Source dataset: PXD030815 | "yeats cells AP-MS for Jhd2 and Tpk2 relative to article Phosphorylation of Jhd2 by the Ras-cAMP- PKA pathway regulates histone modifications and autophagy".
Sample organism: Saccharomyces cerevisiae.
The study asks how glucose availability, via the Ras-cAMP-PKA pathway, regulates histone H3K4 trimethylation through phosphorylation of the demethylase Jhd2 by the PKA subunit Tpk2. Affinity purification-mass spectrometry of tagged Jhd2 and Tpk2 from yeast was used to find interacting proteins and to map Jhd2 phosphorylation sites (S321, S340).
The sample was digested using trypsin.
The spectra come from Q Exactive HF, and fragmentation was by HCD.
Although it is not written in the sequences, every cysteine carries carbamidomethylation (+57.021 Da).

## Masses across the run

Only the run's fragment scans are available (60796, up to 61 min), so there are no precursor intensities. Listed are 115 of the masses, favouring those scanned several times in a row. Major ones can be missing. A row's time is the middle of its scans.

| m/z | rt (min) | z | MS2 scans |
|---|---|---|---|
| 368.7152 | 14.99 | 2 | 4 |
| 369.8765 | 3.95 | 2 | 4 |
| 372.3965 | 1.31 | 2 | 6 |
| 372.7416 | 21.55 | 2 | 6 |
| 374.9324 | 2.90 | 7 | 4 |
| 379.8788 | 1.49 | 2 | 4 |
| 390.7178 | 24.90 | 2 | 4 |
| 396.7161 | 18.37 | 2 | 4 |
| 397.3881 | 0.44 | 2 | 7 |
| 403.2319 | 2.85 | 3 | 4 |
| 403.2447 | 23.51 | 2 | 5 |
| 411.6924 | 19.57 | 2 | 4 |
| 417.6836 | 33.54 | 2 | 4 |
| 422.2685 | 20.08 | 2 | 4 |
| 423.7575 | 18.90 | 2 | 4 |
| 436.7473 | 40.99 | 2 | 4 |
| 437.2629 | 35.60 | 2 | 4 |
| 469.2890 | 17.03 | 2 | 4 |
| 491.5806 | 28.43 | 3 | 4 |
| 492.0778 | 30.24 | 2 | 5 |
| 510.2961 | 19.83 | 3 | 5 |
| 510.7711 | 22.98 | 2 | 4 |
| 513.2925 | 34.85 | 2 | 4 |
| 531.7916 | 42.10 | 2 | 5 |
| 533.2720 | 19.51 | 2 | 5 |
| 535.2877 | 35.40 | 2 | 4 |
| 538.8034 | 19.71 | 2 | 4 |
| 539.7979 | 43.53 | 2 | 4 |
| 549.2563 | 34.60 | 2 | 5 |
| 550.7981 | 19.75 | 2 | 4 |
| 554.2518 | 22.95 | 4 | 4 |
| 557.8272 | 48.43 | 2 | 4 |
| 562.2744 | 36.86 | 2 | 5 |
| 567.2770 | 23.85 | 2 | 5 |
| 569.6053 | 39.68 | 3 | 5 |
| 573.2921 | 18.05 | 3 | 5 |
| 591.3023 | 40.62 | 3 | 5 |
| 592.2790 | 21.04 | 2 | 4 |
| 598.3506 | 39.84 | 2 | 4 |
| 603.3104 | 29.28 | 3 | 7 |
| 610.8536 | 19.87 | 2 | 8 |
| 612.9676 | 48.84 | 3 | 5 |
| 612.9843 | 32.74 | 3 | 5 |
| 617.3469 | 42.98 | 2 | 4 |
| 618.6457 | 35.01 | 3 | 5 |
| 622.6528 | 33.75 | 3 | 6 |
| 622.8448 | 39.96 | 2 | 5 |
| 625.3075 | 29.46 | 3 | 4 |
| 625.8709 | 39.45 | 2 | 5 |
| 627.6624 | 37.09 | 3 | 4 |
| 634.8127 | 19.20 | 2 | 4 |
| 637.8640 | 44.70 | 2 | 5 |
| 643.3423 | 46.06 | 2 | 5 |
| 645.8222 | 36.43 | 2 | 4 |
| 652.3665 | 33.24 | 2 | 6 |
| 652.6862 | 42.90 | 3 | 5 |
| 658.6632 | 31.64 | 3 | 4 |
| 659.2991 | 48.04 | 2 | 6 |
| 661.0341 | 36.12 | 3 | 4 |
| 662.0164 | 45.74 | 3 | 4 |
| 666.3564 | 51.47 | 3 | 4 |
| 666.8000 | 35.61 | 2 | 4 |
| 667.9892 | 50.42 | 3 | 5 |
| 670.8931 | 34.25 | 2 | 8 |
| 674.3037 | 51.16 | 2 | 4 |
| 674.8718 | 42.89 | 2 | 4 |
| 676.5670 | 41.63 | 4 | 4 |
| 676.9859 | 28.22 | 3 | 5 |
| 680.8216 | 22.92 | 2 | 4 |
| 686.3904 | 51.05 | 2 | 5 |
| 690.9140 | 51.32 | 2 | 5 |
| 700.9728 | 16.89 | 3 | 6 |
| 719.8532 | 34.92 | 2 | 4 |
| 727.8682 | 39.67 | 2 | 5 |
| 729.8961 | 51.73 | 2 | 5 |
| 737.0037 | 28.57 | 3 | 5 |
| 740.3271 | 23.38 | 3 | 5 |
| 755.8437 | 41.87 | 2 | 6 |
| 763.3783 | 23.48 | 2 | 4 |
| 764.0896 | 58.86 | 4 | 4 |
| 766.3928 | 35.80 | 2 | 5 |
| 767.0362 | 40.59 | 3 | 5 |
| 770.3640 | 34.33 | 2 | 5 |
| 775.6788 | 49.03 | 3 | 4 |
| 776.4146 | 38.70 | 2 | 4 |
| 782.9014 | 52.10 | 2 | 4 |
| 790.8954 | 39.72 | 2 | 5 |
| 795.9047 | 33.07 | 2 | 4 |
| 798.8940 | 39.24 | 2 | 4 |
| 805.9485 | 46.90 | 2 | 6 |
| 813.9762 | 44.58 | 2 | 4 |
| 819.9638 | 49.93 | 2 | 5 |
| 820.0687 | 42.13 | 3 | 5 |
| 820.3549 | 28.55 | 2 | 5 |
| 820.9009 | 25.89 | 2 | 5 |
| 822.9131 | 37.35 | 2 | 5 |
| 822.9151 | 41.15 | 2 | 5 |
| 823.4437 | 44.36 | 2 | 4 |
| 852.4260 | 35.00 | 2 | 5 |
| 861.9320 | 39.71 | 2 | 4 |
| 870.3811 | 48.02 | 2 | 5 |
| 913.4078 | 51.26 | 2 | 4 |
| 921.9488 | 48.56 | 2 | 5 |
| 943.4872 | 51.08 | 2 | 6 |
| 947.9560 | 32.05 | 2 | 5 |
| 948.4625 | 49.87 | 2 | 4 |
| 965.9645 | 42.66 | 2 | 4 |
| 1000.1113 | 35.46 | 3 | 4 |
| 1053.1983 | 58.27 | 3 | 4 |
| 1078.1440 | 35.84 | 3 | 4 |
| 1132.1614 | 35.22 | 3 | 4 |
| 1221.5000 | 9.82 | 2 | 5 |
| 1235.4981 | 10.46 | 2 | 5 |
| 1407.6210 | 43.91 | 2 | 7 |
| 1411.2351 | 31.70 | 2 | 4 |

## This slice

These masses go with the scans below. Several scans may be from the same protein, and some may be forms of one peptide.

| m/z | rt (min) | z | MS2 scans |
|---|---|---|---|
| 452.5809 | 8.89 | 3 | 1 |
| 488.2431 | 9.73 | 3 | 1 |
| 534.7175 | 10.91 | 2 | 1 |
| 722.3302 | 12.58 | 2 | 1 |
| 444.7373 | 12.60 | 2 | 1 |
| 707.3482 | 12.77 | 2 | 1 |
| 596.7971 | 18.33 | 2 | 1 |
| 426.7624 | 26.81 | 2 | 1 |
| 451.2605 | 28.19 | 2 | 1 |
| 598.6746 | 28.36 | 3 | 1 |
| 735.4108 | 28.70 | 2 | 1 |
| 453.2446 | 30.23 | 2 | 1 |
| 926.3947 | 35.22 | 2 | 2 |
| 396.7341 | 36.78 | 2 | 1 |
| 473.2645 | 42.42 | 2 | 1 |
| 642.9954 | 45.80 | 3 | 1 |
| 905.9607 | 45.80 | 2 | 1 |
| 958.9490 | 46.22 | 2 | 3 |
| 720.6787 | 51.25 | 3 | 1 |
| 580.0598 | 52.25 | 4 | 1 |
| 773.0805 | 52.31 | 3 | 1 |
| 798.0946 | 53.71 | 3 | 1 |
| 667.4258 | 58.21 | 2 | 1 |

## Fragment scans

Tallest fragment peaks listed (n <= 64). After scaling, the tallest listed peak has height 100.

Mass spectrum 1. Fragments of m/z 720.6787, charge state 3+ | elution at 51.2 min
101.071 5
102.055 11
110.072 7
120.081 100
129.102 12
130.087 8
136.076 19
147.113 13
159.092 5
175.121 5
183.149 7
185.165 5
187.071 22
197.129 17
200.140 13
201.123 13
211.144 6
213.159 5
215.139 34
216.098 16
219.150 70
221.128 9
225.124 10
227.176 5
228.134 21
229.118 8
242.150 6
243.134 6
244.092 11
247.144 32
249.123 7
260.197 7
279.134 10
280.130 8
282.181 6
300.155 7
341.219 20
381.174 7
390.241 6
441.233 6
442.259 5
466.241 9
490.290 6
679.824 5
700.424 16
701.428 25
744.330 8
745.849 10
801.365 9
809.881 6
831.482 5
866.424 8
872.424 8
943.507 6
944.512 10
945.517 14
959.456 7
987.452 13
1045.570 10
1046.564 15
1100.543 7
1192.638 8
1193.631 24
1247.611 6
Peak identities: 120.081 [imm. F] | 215.139 [a2] | 136.076 [imm. Y] | 987.452 [y7] | 102.055 [a1] | 225.124 [b2-H2O] | 745.849 [y11²⁺] | 801.365 [y12-NH3²⁺] | 466.241 [y3] | 866.424 [y13²⁺] | 744.330 [y5] | 872.424 [y6] | 300.155 [b3] | 1100.543 [y8] | 959.456 [y15²⁺] | 1247.611 [y9] | 243.134 [b2] | 809.881 [y12²⁺] | 679.824 [y10-NH3²⁺] | 101.071 [imm. Q] | 175.121 [y1]
Top candidate: ELGELQDQFIDKYDQYR
Conf.: very strong, 99%
Source protein: Sphingolipid long chain base-responsive protein LSP1 (LSP1, Q12230)

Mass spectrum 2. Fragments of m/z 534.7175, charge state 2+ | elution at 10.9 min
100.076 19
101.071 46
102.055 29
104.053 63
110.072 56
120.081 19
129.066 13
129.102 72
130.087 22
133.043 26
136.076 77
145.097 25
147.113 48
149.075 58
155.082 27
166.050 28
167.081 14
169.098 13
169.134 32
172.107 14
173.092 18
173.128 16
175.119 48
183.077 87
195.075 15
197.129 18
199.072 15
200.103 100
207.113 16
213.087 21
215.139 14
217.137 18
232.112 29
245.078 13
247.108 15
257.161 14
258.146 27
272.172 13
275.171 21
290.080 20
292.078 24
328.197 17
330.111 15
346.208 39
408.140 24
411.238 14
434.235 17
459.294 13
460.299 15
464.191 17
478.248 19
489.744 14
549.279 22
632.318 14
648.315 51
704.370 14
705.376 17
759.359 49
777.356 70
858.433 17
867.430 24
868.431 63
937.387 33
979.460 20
Peak identities: 777.356 [y6] | 104.053 [imm. M] | 648.315 [y5] | 175.119 [y1] | 937.387 [y7] | 102.055 [imm. E] | 133.043 [imm. C(cam)] | 292.078 [b2] | 464.191 [y3]
Top candidate: MCELACER
Conf.: very strong, 98%
Source protein: Nicotinamide/nicotinic acid mononucleotide adenylyltransferase 1 (NMA1, Q06178) (or a close relative)

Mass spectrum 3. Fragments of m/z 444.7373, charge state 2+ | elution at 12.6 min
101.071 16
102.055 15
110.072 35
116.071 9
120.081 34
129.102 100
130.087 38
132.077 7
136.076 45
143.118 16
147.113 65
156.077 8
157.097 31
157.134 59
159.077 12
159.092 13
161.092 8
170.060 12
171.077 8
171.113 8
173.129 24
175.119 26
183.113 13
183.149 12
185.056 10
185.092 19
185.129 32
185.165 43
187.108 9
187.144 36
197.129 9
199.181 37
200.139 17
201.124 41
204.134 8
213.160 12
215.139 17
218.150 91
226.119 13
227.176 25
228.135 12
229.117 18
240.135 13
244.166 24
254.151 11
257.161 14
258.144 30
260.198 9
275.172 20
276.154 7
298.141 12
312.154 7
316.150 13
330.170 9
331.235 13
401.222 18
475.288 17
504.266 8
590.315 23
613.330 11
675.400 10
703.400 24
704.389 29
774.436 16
Peak identities: 129.102 [y1-H2O] | 147.113 [y1] | 130.087 [y1-NH3] | 157.097 [a2] | 258.144 [y2-H2O] | 704.389 [y6] | 185.092 [b2] | 401.222 [y7²⁺] | 102.055 [imm. E] | 504.266 [y4] | 276.154 [y2]
Top candidate: SPSIDIEK
Conf.: very strong, 98%
Source protein: Bud site selection protein 22 (BUD22, Q04347)

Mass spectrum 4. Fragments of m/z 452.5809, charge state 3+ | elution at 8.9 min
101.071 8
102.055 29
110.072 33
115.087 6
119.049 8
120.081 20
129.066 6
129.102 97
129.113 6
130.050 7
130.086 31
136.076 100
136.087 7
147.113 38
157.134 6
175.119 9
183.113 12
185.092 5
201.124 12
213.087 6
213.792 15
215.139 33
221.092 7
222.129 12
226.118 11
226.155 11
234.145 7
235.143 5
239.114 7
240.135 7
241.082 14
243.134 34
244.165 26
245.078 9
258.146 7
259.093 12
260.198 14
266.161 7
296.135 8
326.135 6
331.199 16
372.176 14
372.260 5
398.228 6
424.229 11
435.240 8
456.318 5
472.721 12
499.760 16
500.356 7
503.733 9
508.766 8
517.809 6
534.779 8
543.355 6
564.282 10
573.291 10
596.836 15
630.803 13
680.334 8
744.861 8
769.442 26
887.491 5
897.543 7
Peak identities: 136.076 [imm. Y] | 129.102 [y1-H2O] | 147.113 [y1] | 110.072 [imm. H] | 130.086 [y1-NH3] | 102.055 [imm. E] | 769.442 [y7] | 596.836 [y11²⁺] | 260.198 [y2] | 424.229 [int(GTHK)] | 296.135 [int(GTH)] | 897.543 [y8] | 221.092 [b2] | 517.809 [y9²⁺] | 398.228 [y11³⁺] | 543.355 [y5] | 456.318 [y4]
Top candidate: YGTHKPESPVLK
Conf.: very strong, 99%
Source protein: Chitin biosynthesis protein CHS5 (CHS5, Q12114)

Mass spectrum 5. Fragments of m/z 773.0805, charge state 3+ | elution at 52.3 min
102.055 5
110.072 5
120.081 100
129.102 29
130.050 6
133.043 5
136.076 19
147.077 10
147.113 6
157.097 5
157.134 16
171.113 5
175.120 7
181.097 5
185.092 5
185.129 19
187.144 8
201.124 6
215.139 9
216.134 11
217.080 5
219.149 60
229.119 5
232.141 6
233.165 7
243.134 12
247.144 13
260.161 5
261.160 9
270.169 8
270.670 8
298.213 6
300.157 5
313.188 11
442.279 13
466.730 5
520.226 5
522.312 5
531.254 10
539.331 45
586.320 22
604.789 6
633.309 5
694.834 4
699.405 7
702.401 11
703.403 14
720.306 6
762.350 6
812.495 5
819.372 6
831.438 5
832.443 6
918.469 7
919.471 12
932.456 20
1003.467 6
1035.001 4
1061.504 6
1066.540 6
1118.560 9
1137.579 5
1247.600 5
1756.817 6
Peak identities: 120.081 [imm. F] | 129.102 [y1-H2O] | 586.320 [y5] | 932.456 [b8] | 531.254 [b9²⁺] | 699.405 [y6] | 147.113 [y1] | 604.789 [b10²⁺] | 720.306 [b6] | 819.372 [b7] | 1061.504 [b9] | 102.055 [imm. E] | 185.092 [b2-H2O] | 812.495 [y7] | 466.730 [b8²⁺] | 110.072 [imm. H] | 694.834 [b12-H2O²⁺]
Top candidate: TTQDHHVIEFPTVLLPENVK
Conf.: strong, 90%
Source protein: Chitin biosynthesis protein CHS5 (CHS5, Q12114)

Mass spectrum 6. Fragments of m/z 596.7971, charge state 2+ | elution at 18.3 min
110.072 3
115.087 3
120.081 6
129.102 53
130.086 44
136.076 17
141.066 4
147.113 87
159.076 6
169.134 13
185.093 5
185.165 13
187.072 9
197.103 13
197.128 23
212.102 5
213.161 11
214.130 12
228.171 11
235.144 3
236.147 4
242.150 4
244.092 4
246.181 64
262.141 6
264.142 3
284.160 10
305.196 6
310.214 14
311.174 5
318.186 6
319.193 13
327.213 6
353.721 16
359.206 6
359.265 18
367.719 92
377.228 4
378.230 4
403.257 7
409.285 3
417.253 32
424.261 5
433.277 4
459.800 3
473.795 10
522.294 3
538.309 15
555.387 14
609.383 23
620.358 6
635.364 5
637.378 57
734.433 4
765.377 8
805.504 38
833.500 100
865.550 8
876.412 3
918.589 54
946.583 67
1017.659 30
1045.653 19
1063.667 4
Peak identities: 147.113 [y1] | 129.102 [y1-H2O] | 130.086 [y1-NH3] | 187.072 [b2] | 765.377 [y6] | 120.081 [imm. F] | 159.076 [a2] | 262.141 [y2] | 522.294 [y4] | 876.412 [y7-NH3]
Top candidate: GELQDQFIDK
Conf.: very strong, 98%
Source protein: Sphingolipid long chain base-responsive protein LSP1 (LSP1, Q12230)

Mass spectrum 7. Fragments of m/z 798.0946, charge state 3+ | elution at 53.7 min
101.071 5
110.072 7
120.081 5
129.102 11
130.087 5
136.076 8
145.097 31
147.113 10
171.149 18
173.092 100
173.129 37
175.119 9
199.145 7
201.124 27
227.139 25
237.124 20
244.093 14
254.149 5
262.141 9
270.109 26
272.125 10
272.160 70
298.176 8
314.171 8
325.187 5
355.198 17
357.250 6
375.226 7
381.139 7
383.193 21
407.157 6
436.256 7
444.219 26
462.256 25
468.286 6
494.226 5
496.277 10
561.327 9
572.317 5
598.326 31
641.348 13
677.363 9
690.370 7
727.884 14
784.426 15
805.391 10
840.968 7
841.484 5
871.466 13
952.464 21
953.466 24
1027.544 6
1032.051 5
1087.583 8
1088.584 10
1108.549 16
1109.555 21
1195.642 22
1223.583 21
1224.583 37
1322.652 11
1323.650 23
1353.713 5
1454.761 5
Peak identities: 272.160 [int(LTG)] | 173.129 [a2] | 598.326 [y12²⁺] | 201.124 [b2] | 270.109 [int(PGD)] | 444.219 [y4] | 1195.642 [y12] | 383.193 [int(PGDI)] | 784.426 [y16²⁺] | 727.884 [y15²⁺] | 871.466 [y8] | 496.277 [int(PGDII)] | 175.119 [y1] | 677.363 [y14²⁺] | 1087.583 [y22-H2O²⁺] | 840.968 [y17²⁺] | 1027.544 [y10] | 468.286 [int(ELKP)] | 325.187 [int(PAGV)] | 572.317 [y5] | 1353.713 [y14] | 1454.761 [y15] | 254.149 [int(LTG-H2O)] | 1032.051 [y21²⁺]
Top candidate: SLEPGDIILTGTPAGVGELKPGDR
Conf.: very strong, 99%
Source protein: Oxaloacetate tautomerase FMP41, mitochondrial (FMP41, P53889)

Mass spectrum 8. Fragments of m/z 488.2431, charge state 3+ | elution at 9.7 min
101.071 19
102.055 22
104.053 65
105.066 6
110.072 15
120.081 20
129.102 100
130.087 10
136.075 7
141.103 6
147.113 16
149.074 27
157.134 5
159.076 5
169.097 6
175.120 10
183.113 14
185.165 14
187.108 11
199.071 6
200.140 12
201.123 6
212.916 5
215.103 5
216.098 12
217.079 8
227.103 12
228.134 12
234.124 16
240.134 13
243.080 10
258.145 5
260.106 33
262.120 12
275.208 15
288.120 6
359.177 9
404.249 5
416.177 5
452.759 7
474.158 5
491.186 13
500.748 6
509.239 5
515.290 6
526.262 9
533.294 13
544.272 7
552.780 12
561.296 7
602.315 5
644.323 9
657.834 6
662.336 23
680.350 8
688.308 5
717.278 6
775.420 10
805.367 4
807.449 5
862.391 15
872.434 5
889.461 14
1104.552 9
Peak identities: 129.102 [y1-H2O] | 104.053 [imm. M] | 260.106 [b2] | 662.336 [y5] | 102.055 [imm. E] | 101.071 [imm. Q] | 147.113 [y1] | 275.208 [y2] | 889.461 [y7] | 533.294 [y4] | 552.780 [y9²⁺] | 243.080 [b2-NH3] | 130.087 [y1-NH3] | 775.420 [y6] | 644.323 [y5-H2O] | 359.177 [b3] | 1104.552 [y9] | 544.272 [y9-NH3²⁺] | 657.834 [y11-NH3²⁺] | 500.748 [y8-NH3²⁺] | 602.315 [y10²⁺] | 872.434 [y7-NH3] | 404.249 [y3] | 688.308 [b6] | 258.145 [y4-H2O²⁺]
Top candidate: MQVSQNLEEEKK
Conf.: very strong, 99%
Source protein: Chitin biosynthesis protein CHS5 (CHS5, Q12114)

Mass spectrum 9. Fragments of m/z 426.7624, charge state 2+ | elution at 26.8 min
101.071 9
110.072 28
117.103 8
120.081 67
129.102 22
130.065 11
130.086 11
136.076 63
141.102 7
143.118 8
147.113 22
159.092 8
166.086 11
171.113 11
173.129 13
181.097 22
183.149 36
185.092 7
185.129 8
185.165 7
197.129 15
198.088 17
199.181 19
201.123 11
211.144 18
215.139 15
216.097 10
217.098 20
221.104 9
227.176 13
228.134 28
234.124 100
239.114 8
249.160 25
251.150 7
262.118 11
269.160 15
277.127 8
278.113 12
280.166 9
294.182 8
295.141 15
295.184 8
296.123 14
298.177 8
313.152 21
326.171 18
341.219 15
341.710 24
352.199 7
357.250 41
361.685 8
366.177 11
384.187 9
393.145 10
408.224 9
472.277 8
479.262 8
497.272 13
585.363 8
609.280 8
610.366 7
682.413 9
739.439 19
Peak identities: 357.250 [y3] | 341.710 [y6²⁺] | 129.102 [y1-H2O] | 147.113 [y1] | 739.439 [y7] | 171.113 [b2] | 130.086 [y1-NH3] | 682.413 [y6] | 472.277 [y4] | 585.363 [y5] | 143.118 [a2]
Top candidate: LGPLDPLK
Conf.: very strong, 99%
Source protein: Chitin biosynthesis protein CHS5 (CHS5, Q12114)

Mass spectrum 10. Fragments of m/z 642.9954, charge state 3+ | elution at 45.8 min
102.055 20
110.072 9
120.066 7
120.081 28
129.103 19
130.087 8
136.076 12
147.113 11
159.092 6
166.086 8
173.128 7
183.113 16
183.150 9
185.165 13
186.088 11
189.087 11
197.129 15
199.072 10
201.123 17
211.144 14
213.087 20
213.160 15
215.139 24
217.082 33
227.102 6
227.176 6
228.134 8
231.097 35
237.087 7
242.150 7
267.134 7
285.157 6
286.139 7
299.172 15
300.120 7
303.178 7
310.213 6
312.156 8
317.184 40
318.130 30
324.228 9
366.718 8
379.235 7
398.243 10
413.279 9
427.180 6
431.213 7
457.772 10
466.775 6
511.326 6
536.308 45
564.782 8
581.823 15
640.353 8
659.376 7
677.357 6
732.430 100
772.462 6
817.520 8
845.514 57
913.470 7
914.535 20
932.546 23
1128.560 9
Peak identities: 215.139 [a2] | 102.055 [a1] | 110.072 [imm. H] | 1128.560 [y10] | 564.782 [y10²⁺] | 312.156 [b3-H2O] | 640.353 [y6] | 913.470 [y8] | 303.178 [y3] | 427.180 [b4-H2O]
Top candidate: EISDLQISQCLSHIGAR
Conf.: moderate, 65%
Source protein: Chitin biosynthesis protein CHS5 (CHS5, Q12114), if the peptide is right

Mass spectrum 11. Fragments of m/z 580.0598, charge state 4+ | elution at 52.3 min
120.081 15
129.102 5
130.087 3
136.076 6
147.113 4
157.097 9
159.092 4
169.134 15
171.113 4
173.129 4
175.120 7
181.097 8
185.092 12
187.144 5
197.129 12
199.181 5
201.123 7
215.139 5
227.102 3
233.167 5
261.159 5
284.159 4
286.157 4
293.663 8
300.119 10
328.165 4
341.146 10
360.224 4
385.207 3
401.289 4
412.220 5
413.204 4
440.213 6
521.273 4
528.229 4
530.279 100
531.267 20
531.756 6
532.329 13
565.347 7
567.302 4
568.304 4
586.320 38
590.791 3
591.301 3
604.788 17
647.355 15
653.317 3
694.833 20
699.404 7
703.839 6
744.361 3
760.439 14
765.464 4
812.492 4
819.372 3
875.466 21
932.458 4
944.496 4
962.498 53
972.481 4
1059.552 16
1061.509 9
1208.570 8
Same neutral mass as scan 5, in a different charge state and at about the same time. Shared peaks include scan 5's b7, b8, b9, b10²⁺, y1, y5, y6 and y7.
Peak identities: 586.320 [y5] | 694.833 [b12-H2O²⁺] | 604.788 [b10²⁺] | 120.081 [imm. F] | 185.092 [b2-H2O] | 341.146 [int(PEN)] | 1061.509 [b9] | 1208.570 [b10] | 293.663 [y5²⁺] | 699.404 [y6] | 440.213 [int(PENV)] | 703.839 [b12²⁺] | 129.102 [y1-H2O] | 568.304 [y5-H2O] | 360.224 [y3] | 147.113 [y1] | 812.492 [y7] | 932.458 [b8] | 819.372 [b7] | 653.317 [b11²⁺] | 744.361 [b13-H2O²⁺] | 130.087 [y1-NH3]
Top candidate: TTQDHHVIEFPTVLLPENVK
Conf.: very strong, 99%
Source protein: Chitin biosynthesis protein CHS5 (CHS5, Q12114)

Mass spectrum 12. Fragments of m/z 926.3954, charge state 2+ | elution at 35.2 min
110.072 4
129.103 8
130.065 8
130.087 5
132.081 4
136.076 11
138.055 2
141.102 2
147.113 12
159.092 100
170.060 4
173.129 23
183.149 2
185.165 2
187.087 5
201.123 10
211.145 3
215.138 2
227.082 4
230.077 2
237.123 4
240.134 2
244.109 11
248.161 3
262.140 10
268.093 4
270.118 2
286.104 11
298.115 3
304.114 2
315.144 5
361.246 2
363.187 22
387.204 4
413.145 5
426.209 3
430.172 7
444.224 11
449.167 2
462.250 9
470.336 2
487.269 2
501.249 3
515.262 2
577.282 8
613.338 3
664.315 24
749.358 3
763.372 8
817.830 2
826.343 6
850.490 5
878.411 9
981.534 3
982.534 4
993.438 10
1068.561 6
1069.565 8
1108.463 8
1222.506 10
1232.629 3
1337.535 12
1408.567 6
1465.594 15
Peak identities: 159.092 [imm. W] | 664.315 [y6] | 173.129 [a2] | 363.187 [y3] | 1465.594 [y14] | 147.113 [y1] | 1337.535 [y12] | 244.109 [int(WG)] | 444.224 [b4] | 201.123 [b2] | 262.140 [y2] | 993.438 [y9] | 1222.506 [y11] | 878.411 [y8] | 1108.463 [y10] | 577.282 [y5] | 129.103 [y1-H2O] | 430.172 [int(WGAD)] | 826.343 [y15²⁺] | 1408.567 [y13] | 315.144 [int(WGA)] | 130.087 [y1-NH3] | 387.204 [b3] | 426.209 [b4-H2O] | 230.077 [int(DN)] | 515.262 [b5] | 817.830 [y15-NH3²⁺] | 487.269 [a5]
Top candidate: SLWGADNDDDVSDVTDK
Conf.: very strong, 99%
Source protein: Sphingolipid long chain base-responsive protein LSP1 (LSP1, Q12230)

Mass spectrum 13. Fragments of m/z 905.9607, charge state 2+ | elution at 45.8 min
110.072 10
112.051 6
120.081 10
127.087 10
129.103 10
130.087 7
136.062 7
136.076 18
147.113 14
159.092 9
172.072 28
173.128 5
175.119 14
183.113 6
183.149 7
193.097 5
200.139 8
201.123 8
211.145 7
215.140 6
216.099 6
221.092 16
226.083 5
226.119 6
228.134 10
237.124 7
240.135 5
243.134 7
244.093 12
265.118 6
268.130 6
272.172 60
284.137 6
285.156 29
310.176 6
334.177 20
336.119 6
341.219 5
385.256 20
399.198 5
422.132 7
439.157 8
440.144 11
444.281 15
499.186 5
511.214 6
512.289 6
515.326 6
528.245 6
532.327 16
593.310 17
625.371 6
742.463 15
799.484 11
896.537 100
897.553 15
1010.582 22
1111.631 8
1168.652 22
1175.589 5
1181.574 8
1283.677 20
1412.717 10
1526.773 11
Peak identities: 896.537 [y8] | 272.172 [y2] | 285.156 [b3] | 172.072 [b2] | 1168.652 [y11] | 1010.582 [y9] | 385.256 [y3] | 1283.677 [y12] | 532.327 [y4] | 742.463 [y6] | 175.119 [y1] | 244.093 [int(NE)] | 799.484 [y7] | 1526.773 [y14] | 228.134 [int(LN)] | 120.081 [imm. F] | 1412.717 [y13] | 200.139 [int(LN-CO)] | 1111.631 [y10] | 211.145 [int(PI)] | 183.149 [int(PI-CO)] | 625.371 [int(PGPIFI)] | 268.130 [b3-NH3] | 528.245 [b5] | 511.214 [b5-NH3] | 216.099 [int(TN)] | 512.289 [int(PGPIF)] | 399.198 [b4] | 226.083 [int(NE-H2O)]
Top candidate: NGLNEDGTNPGPIFIPR
Conf.: very strong, 99%
Source protein: Oxaloacetate tautomerase FMP41, mitochondrial (FMP41, P53889)

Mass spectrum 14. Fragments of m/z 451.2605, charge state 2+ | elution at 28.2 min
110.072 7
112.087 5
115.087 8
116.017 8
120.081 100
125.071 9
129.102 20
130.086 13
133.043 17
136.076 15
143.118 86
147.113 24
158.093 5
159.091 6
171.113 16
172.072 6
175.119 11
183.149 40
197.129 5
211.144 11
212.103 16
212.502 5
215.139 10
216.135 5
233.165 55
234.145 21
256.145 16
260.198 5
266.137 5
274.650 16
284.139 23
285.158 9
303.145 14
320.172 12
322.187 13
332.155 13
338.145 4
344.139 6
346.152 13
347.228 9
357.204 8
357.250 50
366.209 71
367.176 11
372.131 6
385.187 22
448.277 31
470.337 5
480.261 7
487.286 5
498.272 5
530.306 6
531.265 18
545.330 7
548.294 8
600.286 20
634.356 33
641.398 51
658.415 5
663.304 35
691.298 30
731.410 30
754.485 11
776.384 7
Peak identities: 143.118 [a2] | 366.209 [y6²⁺] | 634.356 [y5] | 448.277 [y4] | 731.410 [y6] | 147.113 [y1] | 385.187 [int(PWT)] | 234.145 [y2] | 129.102 [y1-H2O] | 171.113 [b2] | 130.086 [y1-NH3] | 367.176 [int(PWT-H2O)] | 347.228 [y3] | 357.204 [y6-H2O²⁺] | 159.091 [imm. W] | 216.135 [y2-H2O] | 498.272 [int(LPWT)]
Top candidate: GLPWTISK
Conf.: very strong, 99%
Source protein: Oxaloacetate tautomerase FMP41, mitochondrial (FMP41, P53889)

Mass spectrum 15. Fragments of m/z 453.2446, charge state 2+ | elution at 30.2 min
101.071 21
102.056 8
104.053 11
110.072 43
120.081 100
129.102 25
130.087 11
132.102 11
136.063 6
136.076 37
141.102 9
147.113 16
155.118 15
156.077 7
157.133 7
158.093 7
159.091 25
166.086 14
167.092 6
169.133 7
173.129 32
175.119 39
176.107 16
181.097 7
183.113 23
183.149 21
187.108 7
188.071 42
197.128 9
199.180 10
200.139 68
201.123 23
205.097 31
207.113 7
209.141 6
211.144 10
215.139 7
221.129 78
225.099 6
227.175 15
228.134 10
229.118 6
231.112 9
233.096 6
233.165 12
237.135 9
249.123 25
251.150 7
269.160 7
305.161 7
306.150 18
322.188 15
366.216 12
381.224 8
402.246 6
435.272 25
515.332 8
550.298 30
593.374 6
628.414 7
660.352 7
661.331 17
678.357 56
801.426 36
Peak identities: 120.081 [imm. F] | 200.139 [a2] | 678.357 [y5] | 175.119 [y1] | 550.298 [y4] | 435.272 [y3] | 101.071 [imm. Q] | 661.331 [y5-NH3] | 322.188 [y2] | 228.134 [b2] | 660.352 [y5-H2O] | 305.161 [y2-NH3] | 158.093 [y1-NH3]
Top candidate: NLQDIFR
Conf.: very strong, 99%
Source protein: Oxaloacetate tautomerase FMP41, mitochondrial (FMP41, P53889)

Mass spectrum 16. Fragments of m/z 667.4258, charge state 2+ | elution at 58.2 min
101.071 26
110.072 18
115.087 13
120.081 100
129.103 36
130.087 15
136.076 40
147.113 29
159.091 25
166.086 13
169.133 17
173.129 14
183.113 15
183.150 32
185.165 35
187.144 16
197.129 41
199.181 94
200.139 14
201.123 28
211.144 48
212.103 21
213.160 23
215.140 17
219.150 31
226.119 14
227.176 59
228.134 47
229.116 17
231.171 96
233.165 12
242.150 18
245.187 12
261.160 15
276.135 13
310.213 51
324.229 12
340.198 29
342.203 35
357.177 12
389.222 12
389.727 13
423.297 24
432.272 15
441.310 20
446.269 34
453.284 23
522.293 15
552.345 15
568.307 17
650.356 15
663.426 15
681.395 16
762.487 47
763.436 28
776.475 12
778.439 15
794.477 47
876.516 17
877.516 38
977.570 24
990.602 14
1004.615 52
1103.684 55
Peak identities: 231.171 [y2] | 199.181 [a2] | 227.176 [b2] | 1103.684 [b10] | 1004.615 [b9] | 310.213 [int(PLV)] | 794.477 [b7] | 342.203 [b3] | 446.269 [b8²⁺] | 340.198 [int(PNK)] | 423.297 [int(LPLV)] | 213.160 [y2-H2O] | 453.284 [int(PNKL)] | 681.395 [b6] | 552.345 [b10²⁺] | 324.229 [int(LPL)]
Top candidate: LLDPNKLPLVIV
Conf.: very strong, 99%
Source protein: Nicotinamide/nicotinic acid mononucleotide adenylyltransferase 1 (NMA1, Q06178)

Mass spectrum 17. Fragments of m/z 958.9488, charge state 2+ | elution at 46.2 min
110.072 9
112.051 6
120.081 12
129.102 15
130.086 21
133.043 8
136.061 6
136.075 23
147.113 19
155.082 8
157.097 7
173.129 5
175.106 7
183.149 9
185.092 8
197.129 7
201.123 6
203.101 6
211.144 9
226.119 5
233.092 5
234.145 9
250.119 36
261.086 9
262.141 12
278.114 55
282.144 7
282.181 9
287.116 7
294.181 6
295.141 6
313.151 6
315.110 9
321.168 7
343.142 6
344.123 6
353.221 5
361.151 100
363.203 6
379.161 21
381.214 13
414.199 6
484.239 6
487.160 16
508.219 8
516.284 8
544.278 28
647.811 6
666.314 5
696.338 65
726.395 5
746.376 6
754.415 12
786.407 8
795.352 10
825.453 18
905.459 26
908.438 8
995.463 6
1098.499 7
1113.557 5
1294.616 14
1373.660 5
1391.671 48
Peak identities: 361.151 [b3-H2O] | 696.338 [y12²⁺] | 278.114 [b2] | 1391.671 [y12] | 250.119 [a2] | 136.075 [imm. Y] | 379.161 [b3] | 130.086 [y1-NH3] | 147.113 [y1] | 129.102 [y1-H2O] | 1294.616 [y11] | 120.081 [imm. F] | 234.145 [y2] | 261.086 [b2-NH3] | 508.219 [b4-H2O] | 1098.499 [y9] | 197.129 [int(PV)] | 201.123 [int(LS)] | 647.811 [y11²⁺] | 484.239 [y4] | 294.181 [int(PPV)] | 1373.660 [y12-H2O] | 666.314 [int(PPVNEE)] | 173.129 [int(LS-CO)]
Top candidate: NYTFPPVNEEELSYSK
Conf.: very strong, 99%
Source protein: Chitin biosynthesis protein CHS5 (CHS5, Q12114)

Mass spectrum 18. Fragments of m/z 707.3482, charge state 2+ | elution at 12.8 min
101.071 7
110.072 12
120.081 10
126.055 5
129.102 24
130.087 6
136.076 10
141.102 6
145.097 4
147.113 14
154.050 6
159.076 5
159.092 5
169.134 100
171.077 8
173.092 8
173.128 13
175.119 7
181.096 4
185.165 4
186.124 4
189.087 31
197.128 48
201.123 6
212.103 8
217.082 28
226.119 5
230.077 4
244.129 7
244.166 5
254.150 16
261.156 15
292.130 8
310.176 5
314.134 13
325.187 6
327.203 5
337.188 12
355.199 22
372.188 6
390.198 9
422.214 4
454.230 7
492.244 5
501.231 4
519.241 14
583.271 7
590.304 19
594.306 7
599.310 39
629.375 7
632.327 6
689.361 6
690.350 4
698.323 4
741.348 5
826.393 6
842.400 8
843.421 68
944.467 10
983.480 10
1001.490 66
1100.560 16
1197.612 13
Peak identities: 169.134 [int(PV-CO)] | 843.421 [y7] | 1001.490 [y9] | 197.128 [int(PV)] | 599.310 [y11²⁺] | 189.087 [a2] | 217.082 [b2] | 129.102 [y1-H2O] | 355.199 [int(PVGT)] | 590.304 [y11-H2O²⁺] | 254.150 [int(PVG)] | 1100.560 [y10] | 261.156 [y2] | 519.241 [y4] | 147.113 [y1] | 1197.612 [y11] | 314.134 [b3] | 983.480 [y9-H2O] | 944.467 [y8] | 390.198 [y3] | 212.103 [int(PN)] | 583.271 [int(PNIEE)] | 244.129 [y2-NH3] | 454.230 [int(PNIE)] | 826.393 [y7-NH3] | 372.188 [y3-H2O] | 325.187 [int(PNI)] | 130.087 [y1-NH3] | 632.327 [y5] | 159.076 [int(GT)] | 492.244 [y9-H2O²⁺] | 422.214 [y7²⁺] | 501.231 [y4-H2O]
Top candidate: SEPVGTPNIEENK
Conf.: very strong, 99%
Source protein: Chitin biosynthesis protein CHS5 (CHS5, Q12114)

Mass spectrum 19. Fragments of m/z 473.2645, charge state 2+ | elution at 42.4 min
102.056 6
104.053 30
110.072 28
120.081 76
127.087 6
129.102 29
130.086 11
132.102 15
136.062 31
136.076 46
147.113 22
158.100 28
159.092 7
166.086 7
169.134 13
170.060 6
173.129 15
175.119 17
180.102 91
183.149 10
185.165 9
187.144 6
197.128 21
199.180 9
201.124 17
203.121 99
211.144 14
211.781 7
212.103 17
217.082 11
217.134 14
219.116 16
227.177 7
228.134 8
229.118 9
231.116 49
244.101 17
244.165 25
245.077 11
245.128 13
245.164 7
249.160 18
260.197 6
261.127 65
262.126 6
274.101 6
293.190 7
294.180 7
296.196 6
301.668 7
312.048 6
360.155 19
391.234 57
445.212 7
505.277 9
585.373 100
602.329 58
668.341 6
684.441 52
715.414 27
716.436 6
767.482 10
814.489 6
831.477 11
Peak identities: 203.121 [a2] | 120.081 [imm. F] | 602.329 [y5] | 391.234 [y3] | 231.116 [b2] | 104.053 [imm. M] | 129.102 [y1-H2O] | 715.414 [y6] | 147.113 [y1] | 130.086 [y1-NH3] | 505.277 [y4] | 301.668 [y5²⁺] | 294.180 [y2] | 814.489 [y7]
Top candidate: MVIPNPFK
Conf.: very strong, 99%
Source protein: Chitin biosynthesis protein CHS5 (CHS5, Q12114)

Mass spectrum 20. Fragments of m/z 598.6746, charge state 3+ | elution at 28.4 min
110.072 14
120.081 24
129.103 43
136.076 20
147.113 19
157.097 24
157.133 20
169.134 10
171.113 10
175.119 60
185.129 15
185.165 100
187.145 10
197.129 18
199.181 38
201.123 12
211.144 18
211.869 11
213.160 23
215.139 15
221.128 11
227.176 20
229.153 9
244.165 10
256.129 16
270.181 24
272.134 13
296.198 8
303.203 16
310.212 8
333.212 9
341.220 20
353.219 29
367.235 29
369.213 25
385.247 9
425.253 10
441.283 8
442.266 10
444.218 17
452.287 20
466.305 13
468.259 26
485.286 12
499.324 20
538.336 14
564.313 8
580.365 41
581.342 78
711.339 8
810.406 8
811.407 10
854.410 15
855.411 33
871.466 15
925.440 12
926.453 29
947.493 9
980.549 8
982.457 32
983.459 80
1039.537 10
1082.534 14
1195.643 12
Compared with scan 7, this peptide measures about 598.26 Da lighter. The peaks in common include that scan's y1, y4, y8 and y12.
Peak identities: 175.119 [y1] | 199.181 [a2] | 227.176 [b2] | 444.218 [y4] | 871.466 [y8] | 272.134 [y2-H2O] | 1195.643 [y12]
Top candidate: IILTGTPAGVGELKPGDR
Conf.: weak, 60%
Source protein: Oxaloacetate tautomerase FMP41, mitochondrial (FMP41, P53889), if the peptide is right

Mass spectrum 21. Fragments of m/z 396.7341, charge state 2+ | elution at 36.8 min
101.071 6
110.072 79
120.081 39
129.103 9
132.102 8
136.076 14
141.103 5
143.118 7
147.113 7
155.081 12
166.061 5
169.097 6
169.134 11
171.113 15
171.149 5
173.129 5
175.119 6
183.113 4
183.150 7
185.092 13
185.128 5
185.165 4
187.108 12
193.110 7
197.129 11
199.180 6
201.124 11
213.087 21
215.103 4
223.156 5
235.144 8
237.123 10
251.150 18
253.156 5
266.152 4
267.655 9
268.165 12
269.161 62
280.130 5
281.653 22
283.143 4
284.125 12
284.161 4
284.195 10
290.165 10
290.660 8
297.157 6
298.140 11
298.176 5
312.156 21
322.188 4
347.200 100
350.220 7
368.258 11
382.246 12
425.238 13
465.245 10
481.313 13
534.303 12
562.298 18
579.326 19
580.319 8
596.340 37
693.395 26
Peak identities: 347.200 [y6²⁺] | 110.072 [imm. H] | 269.161 [y2] | 596.340 [y5] | 693.395 [y6] | 213.087 [int(PD)] | 312.156 [b3] | 562.298 [int(PDVLH)] | 251.150 [y2-H2O] | 185.092 [int(PD-CO)] | 481.313 [y4] | 425.238 [int(PDVL)] | 187.108 [int(DV-CO)] | 382.246 [y3] | 169.134 [a2] | 197.129 [b2] | 465.245 [int(DVLH)] | 132.102 [y1] | 350.220 [int(VLH)] | 284.161 [a3] | 215.103 [int(DV)]
Top candidate: VPDVLHL
Conf.: very strong, 99%
Source protein: Protease B inhibitor 2 (PBI2, P0CT04)

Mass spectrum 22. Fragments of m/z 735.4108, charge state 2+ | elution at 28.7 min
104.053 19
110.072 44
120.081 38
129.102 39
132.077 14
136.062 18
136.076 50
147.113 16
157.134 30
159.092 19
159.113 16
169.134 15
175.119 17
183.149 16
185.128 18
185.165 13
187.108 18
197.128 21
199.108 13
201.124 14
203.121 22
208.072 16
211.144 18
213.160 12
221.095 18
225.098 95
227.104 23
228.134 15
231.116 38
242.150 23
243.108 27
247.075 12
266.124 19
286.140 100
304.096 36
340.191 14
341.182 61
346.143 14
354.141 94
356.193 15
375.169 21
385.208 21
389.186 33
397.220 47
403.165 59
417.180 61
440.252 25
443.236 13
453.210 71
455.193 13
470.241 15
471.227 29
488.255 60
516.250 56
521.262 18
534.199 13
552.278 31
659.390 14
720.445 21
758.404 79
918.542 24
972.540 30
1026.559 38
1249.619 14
Peak identities: 225.098 [b2] | 354.141 [b3] | 453.210 [b4] | 397.220 [y3] | 110.072 [imm. H] | 552.278 [b5] | 918.542 [y8] | 242.150 [y2-H2O] | 720.445 [y6] | 659.390 [int(PTPLIH)]
Top candidate: SHEVVPTPLIHQI
Conf.: very strong, 99%
Source protein: Serine/threonine-protein kinase RIO2 (RIO2, P40160)

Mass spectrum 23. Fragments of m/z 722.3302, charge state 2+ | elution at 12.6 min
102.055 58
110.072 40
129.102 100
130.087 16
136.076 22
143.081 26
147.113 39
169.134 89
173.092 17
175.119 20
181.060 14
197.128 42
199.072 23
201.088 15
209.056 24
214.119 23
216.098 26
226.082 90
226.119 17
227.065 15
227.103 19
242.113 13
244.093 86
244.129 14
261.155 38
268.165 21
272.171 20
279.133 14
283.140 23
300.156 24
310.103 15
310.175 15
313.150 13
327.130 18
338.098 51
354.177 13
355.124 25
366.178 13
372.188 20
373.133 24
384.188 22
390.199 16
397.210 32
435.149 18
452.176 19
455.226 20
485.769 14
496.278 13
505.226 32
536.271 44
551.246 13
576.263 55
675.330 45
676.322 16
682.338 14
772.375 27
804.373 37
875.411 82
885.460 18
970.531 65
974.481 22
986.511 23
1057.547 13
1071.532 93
Peak identities: 129.102 [y1-H2O] | 1071.532 [y10] | 226.082 [b2-H2O] | 169.134 [int(PV-CO)] | 244.093 [b2] | 875.411 [y8] | 102.055 [a1] | 576.263 [y5] | 675.330 [y6] | 536.271 [y10²⁺] | 197.128 [int(PV)] | 147.113 [y1] | 261.155 [y2] | 804.373 [y7] | 505.226 [y4] | 397.210 [int(EPVA)] | 216.098 [a2] | 355.124 [b3-H2O] | 373.133 [b3] | 300.156 [int(VAE)] | 974.481 [y9] | 268.165 [int(PVA)] | 372.188 [y3-H2O] | 452.176 [b4-H2O] | 227.103 [int(EP)] | 173.092 [int(AE-CO)] | 390.199 [y3] | 130.087 [y1-NH3] | 201.088 [int(AE)] | 227.065 [b2-NH3] | 244.129 [y2-NH3] | 496.278 [int(PVAEV)] | 551.246 [b5-H2O]
Top candidate: ENEPVAEVADENK
Conf.: very strong, 99%
Source protein: Chitin biosynthesis protein CHS5 (CHS5, Q12114)

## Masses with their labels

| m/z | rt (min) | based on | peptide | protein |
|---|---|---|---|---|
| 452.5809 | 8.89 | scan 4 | YGTHKPESPVLK | CHS5 |
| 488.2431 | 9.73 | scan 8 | MQVSQNLEEEKK | CHS5 |
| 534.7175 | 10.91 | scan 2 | MCELACER | NMA1 (or a close relative) |
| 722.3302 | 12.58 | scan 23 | ENEPVAEVADENK | CHS5 |
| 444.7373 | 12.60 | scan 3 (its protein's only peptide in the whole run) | SPSIDIEK | BUD22 (rests on one peptide) |
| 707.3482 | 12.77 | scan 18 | SEPVGTPNIEENK | CHS5 |
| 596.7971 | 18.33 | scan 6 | GELQDQFIDK | LSP1 |
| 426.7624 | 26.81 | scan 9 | LGPLDPLK | CHS5 |
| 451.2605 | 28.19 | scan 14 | GLPWTISK | FMP41 |
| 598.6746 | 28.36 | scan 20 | IILTGTPAGVGELKPGDR (uncertain) | FMP41, if the peptide is right |
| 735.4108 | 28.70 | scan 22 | SHEVVPTPLIHQI | RIO2 |
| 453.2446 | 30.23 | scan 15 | NLQDIFR | FMP41 |
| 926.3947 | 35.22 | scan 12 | SLWGADNDDDVSDVTDK | LSP1 |
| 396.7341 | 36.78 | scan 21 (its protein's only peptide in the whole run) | VPDVLHL | PBI2 (rests on one peptide) |
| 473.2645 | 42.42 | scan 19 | MVIPNPFK | CHS5 |
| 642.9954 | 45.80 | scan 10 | EISDLQISQCLSHIGAR (uncertain) | CHS5, if the peptide is right |
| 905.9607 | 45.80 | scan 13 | NGLNEDGTNPGPIFIPR | FMP41 |
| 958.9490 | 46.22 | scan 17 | NYTFPPVNEEELSYSK | CHS5 |
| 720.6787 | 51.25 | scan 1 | ELGELQDQFIDKYDQYR | LSP1 |
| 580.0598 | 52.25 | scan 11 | TTQDHHVIEFPTVLLPENVK | CHS5 |
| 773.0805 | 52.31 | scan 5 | TTQDHHVIEFPTVLLPENVK | CHS5 |
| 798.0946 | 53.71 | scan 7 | SLEPGDIILTGTPAGVGELKPGDR | FMP41 |
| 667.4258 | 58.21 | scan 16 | LLDPNKLPLVIV | NMA1 |

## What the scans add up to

- Scans 1, 6 and 12: 3 peptides of Sphingolipid long chain base-responsive protein LSP1 (LSP1, Q12230). These scans cover residues 87-103 and 110-126 of its 341 residues.
- Scans 2 and 16: 2 peptides of Nicotinamide/nicotinic acid mononucleotide adenylyltransferase 1 (NMA1, Q06178). These scans cover residues 158-169 and 226-233 of its 401 residues. 1 of the peptides could also come from a close relative.
- Scans 4, 5, 8, 9, 11, 17, 18, 19 and 23: 8 peptides of Chitin biosynthesis protein CHS5 (CHS5, Q12114). These scans cover residues 21-40, 47-58, 74-85, 121-128, 178-185, 271-299 and 368-380 of its 671 residues. Scan 10 may belong here too.
- Scans 7, 13, 14 and 15: 4 peptides of Oxaloacetate tautomerase FMP41, mitochondrial (FMP41, P53889). These scans cover residues 64-80, 135-142, 165-171 and 205-228 of its 259 residues. Scan 20 may belong here too.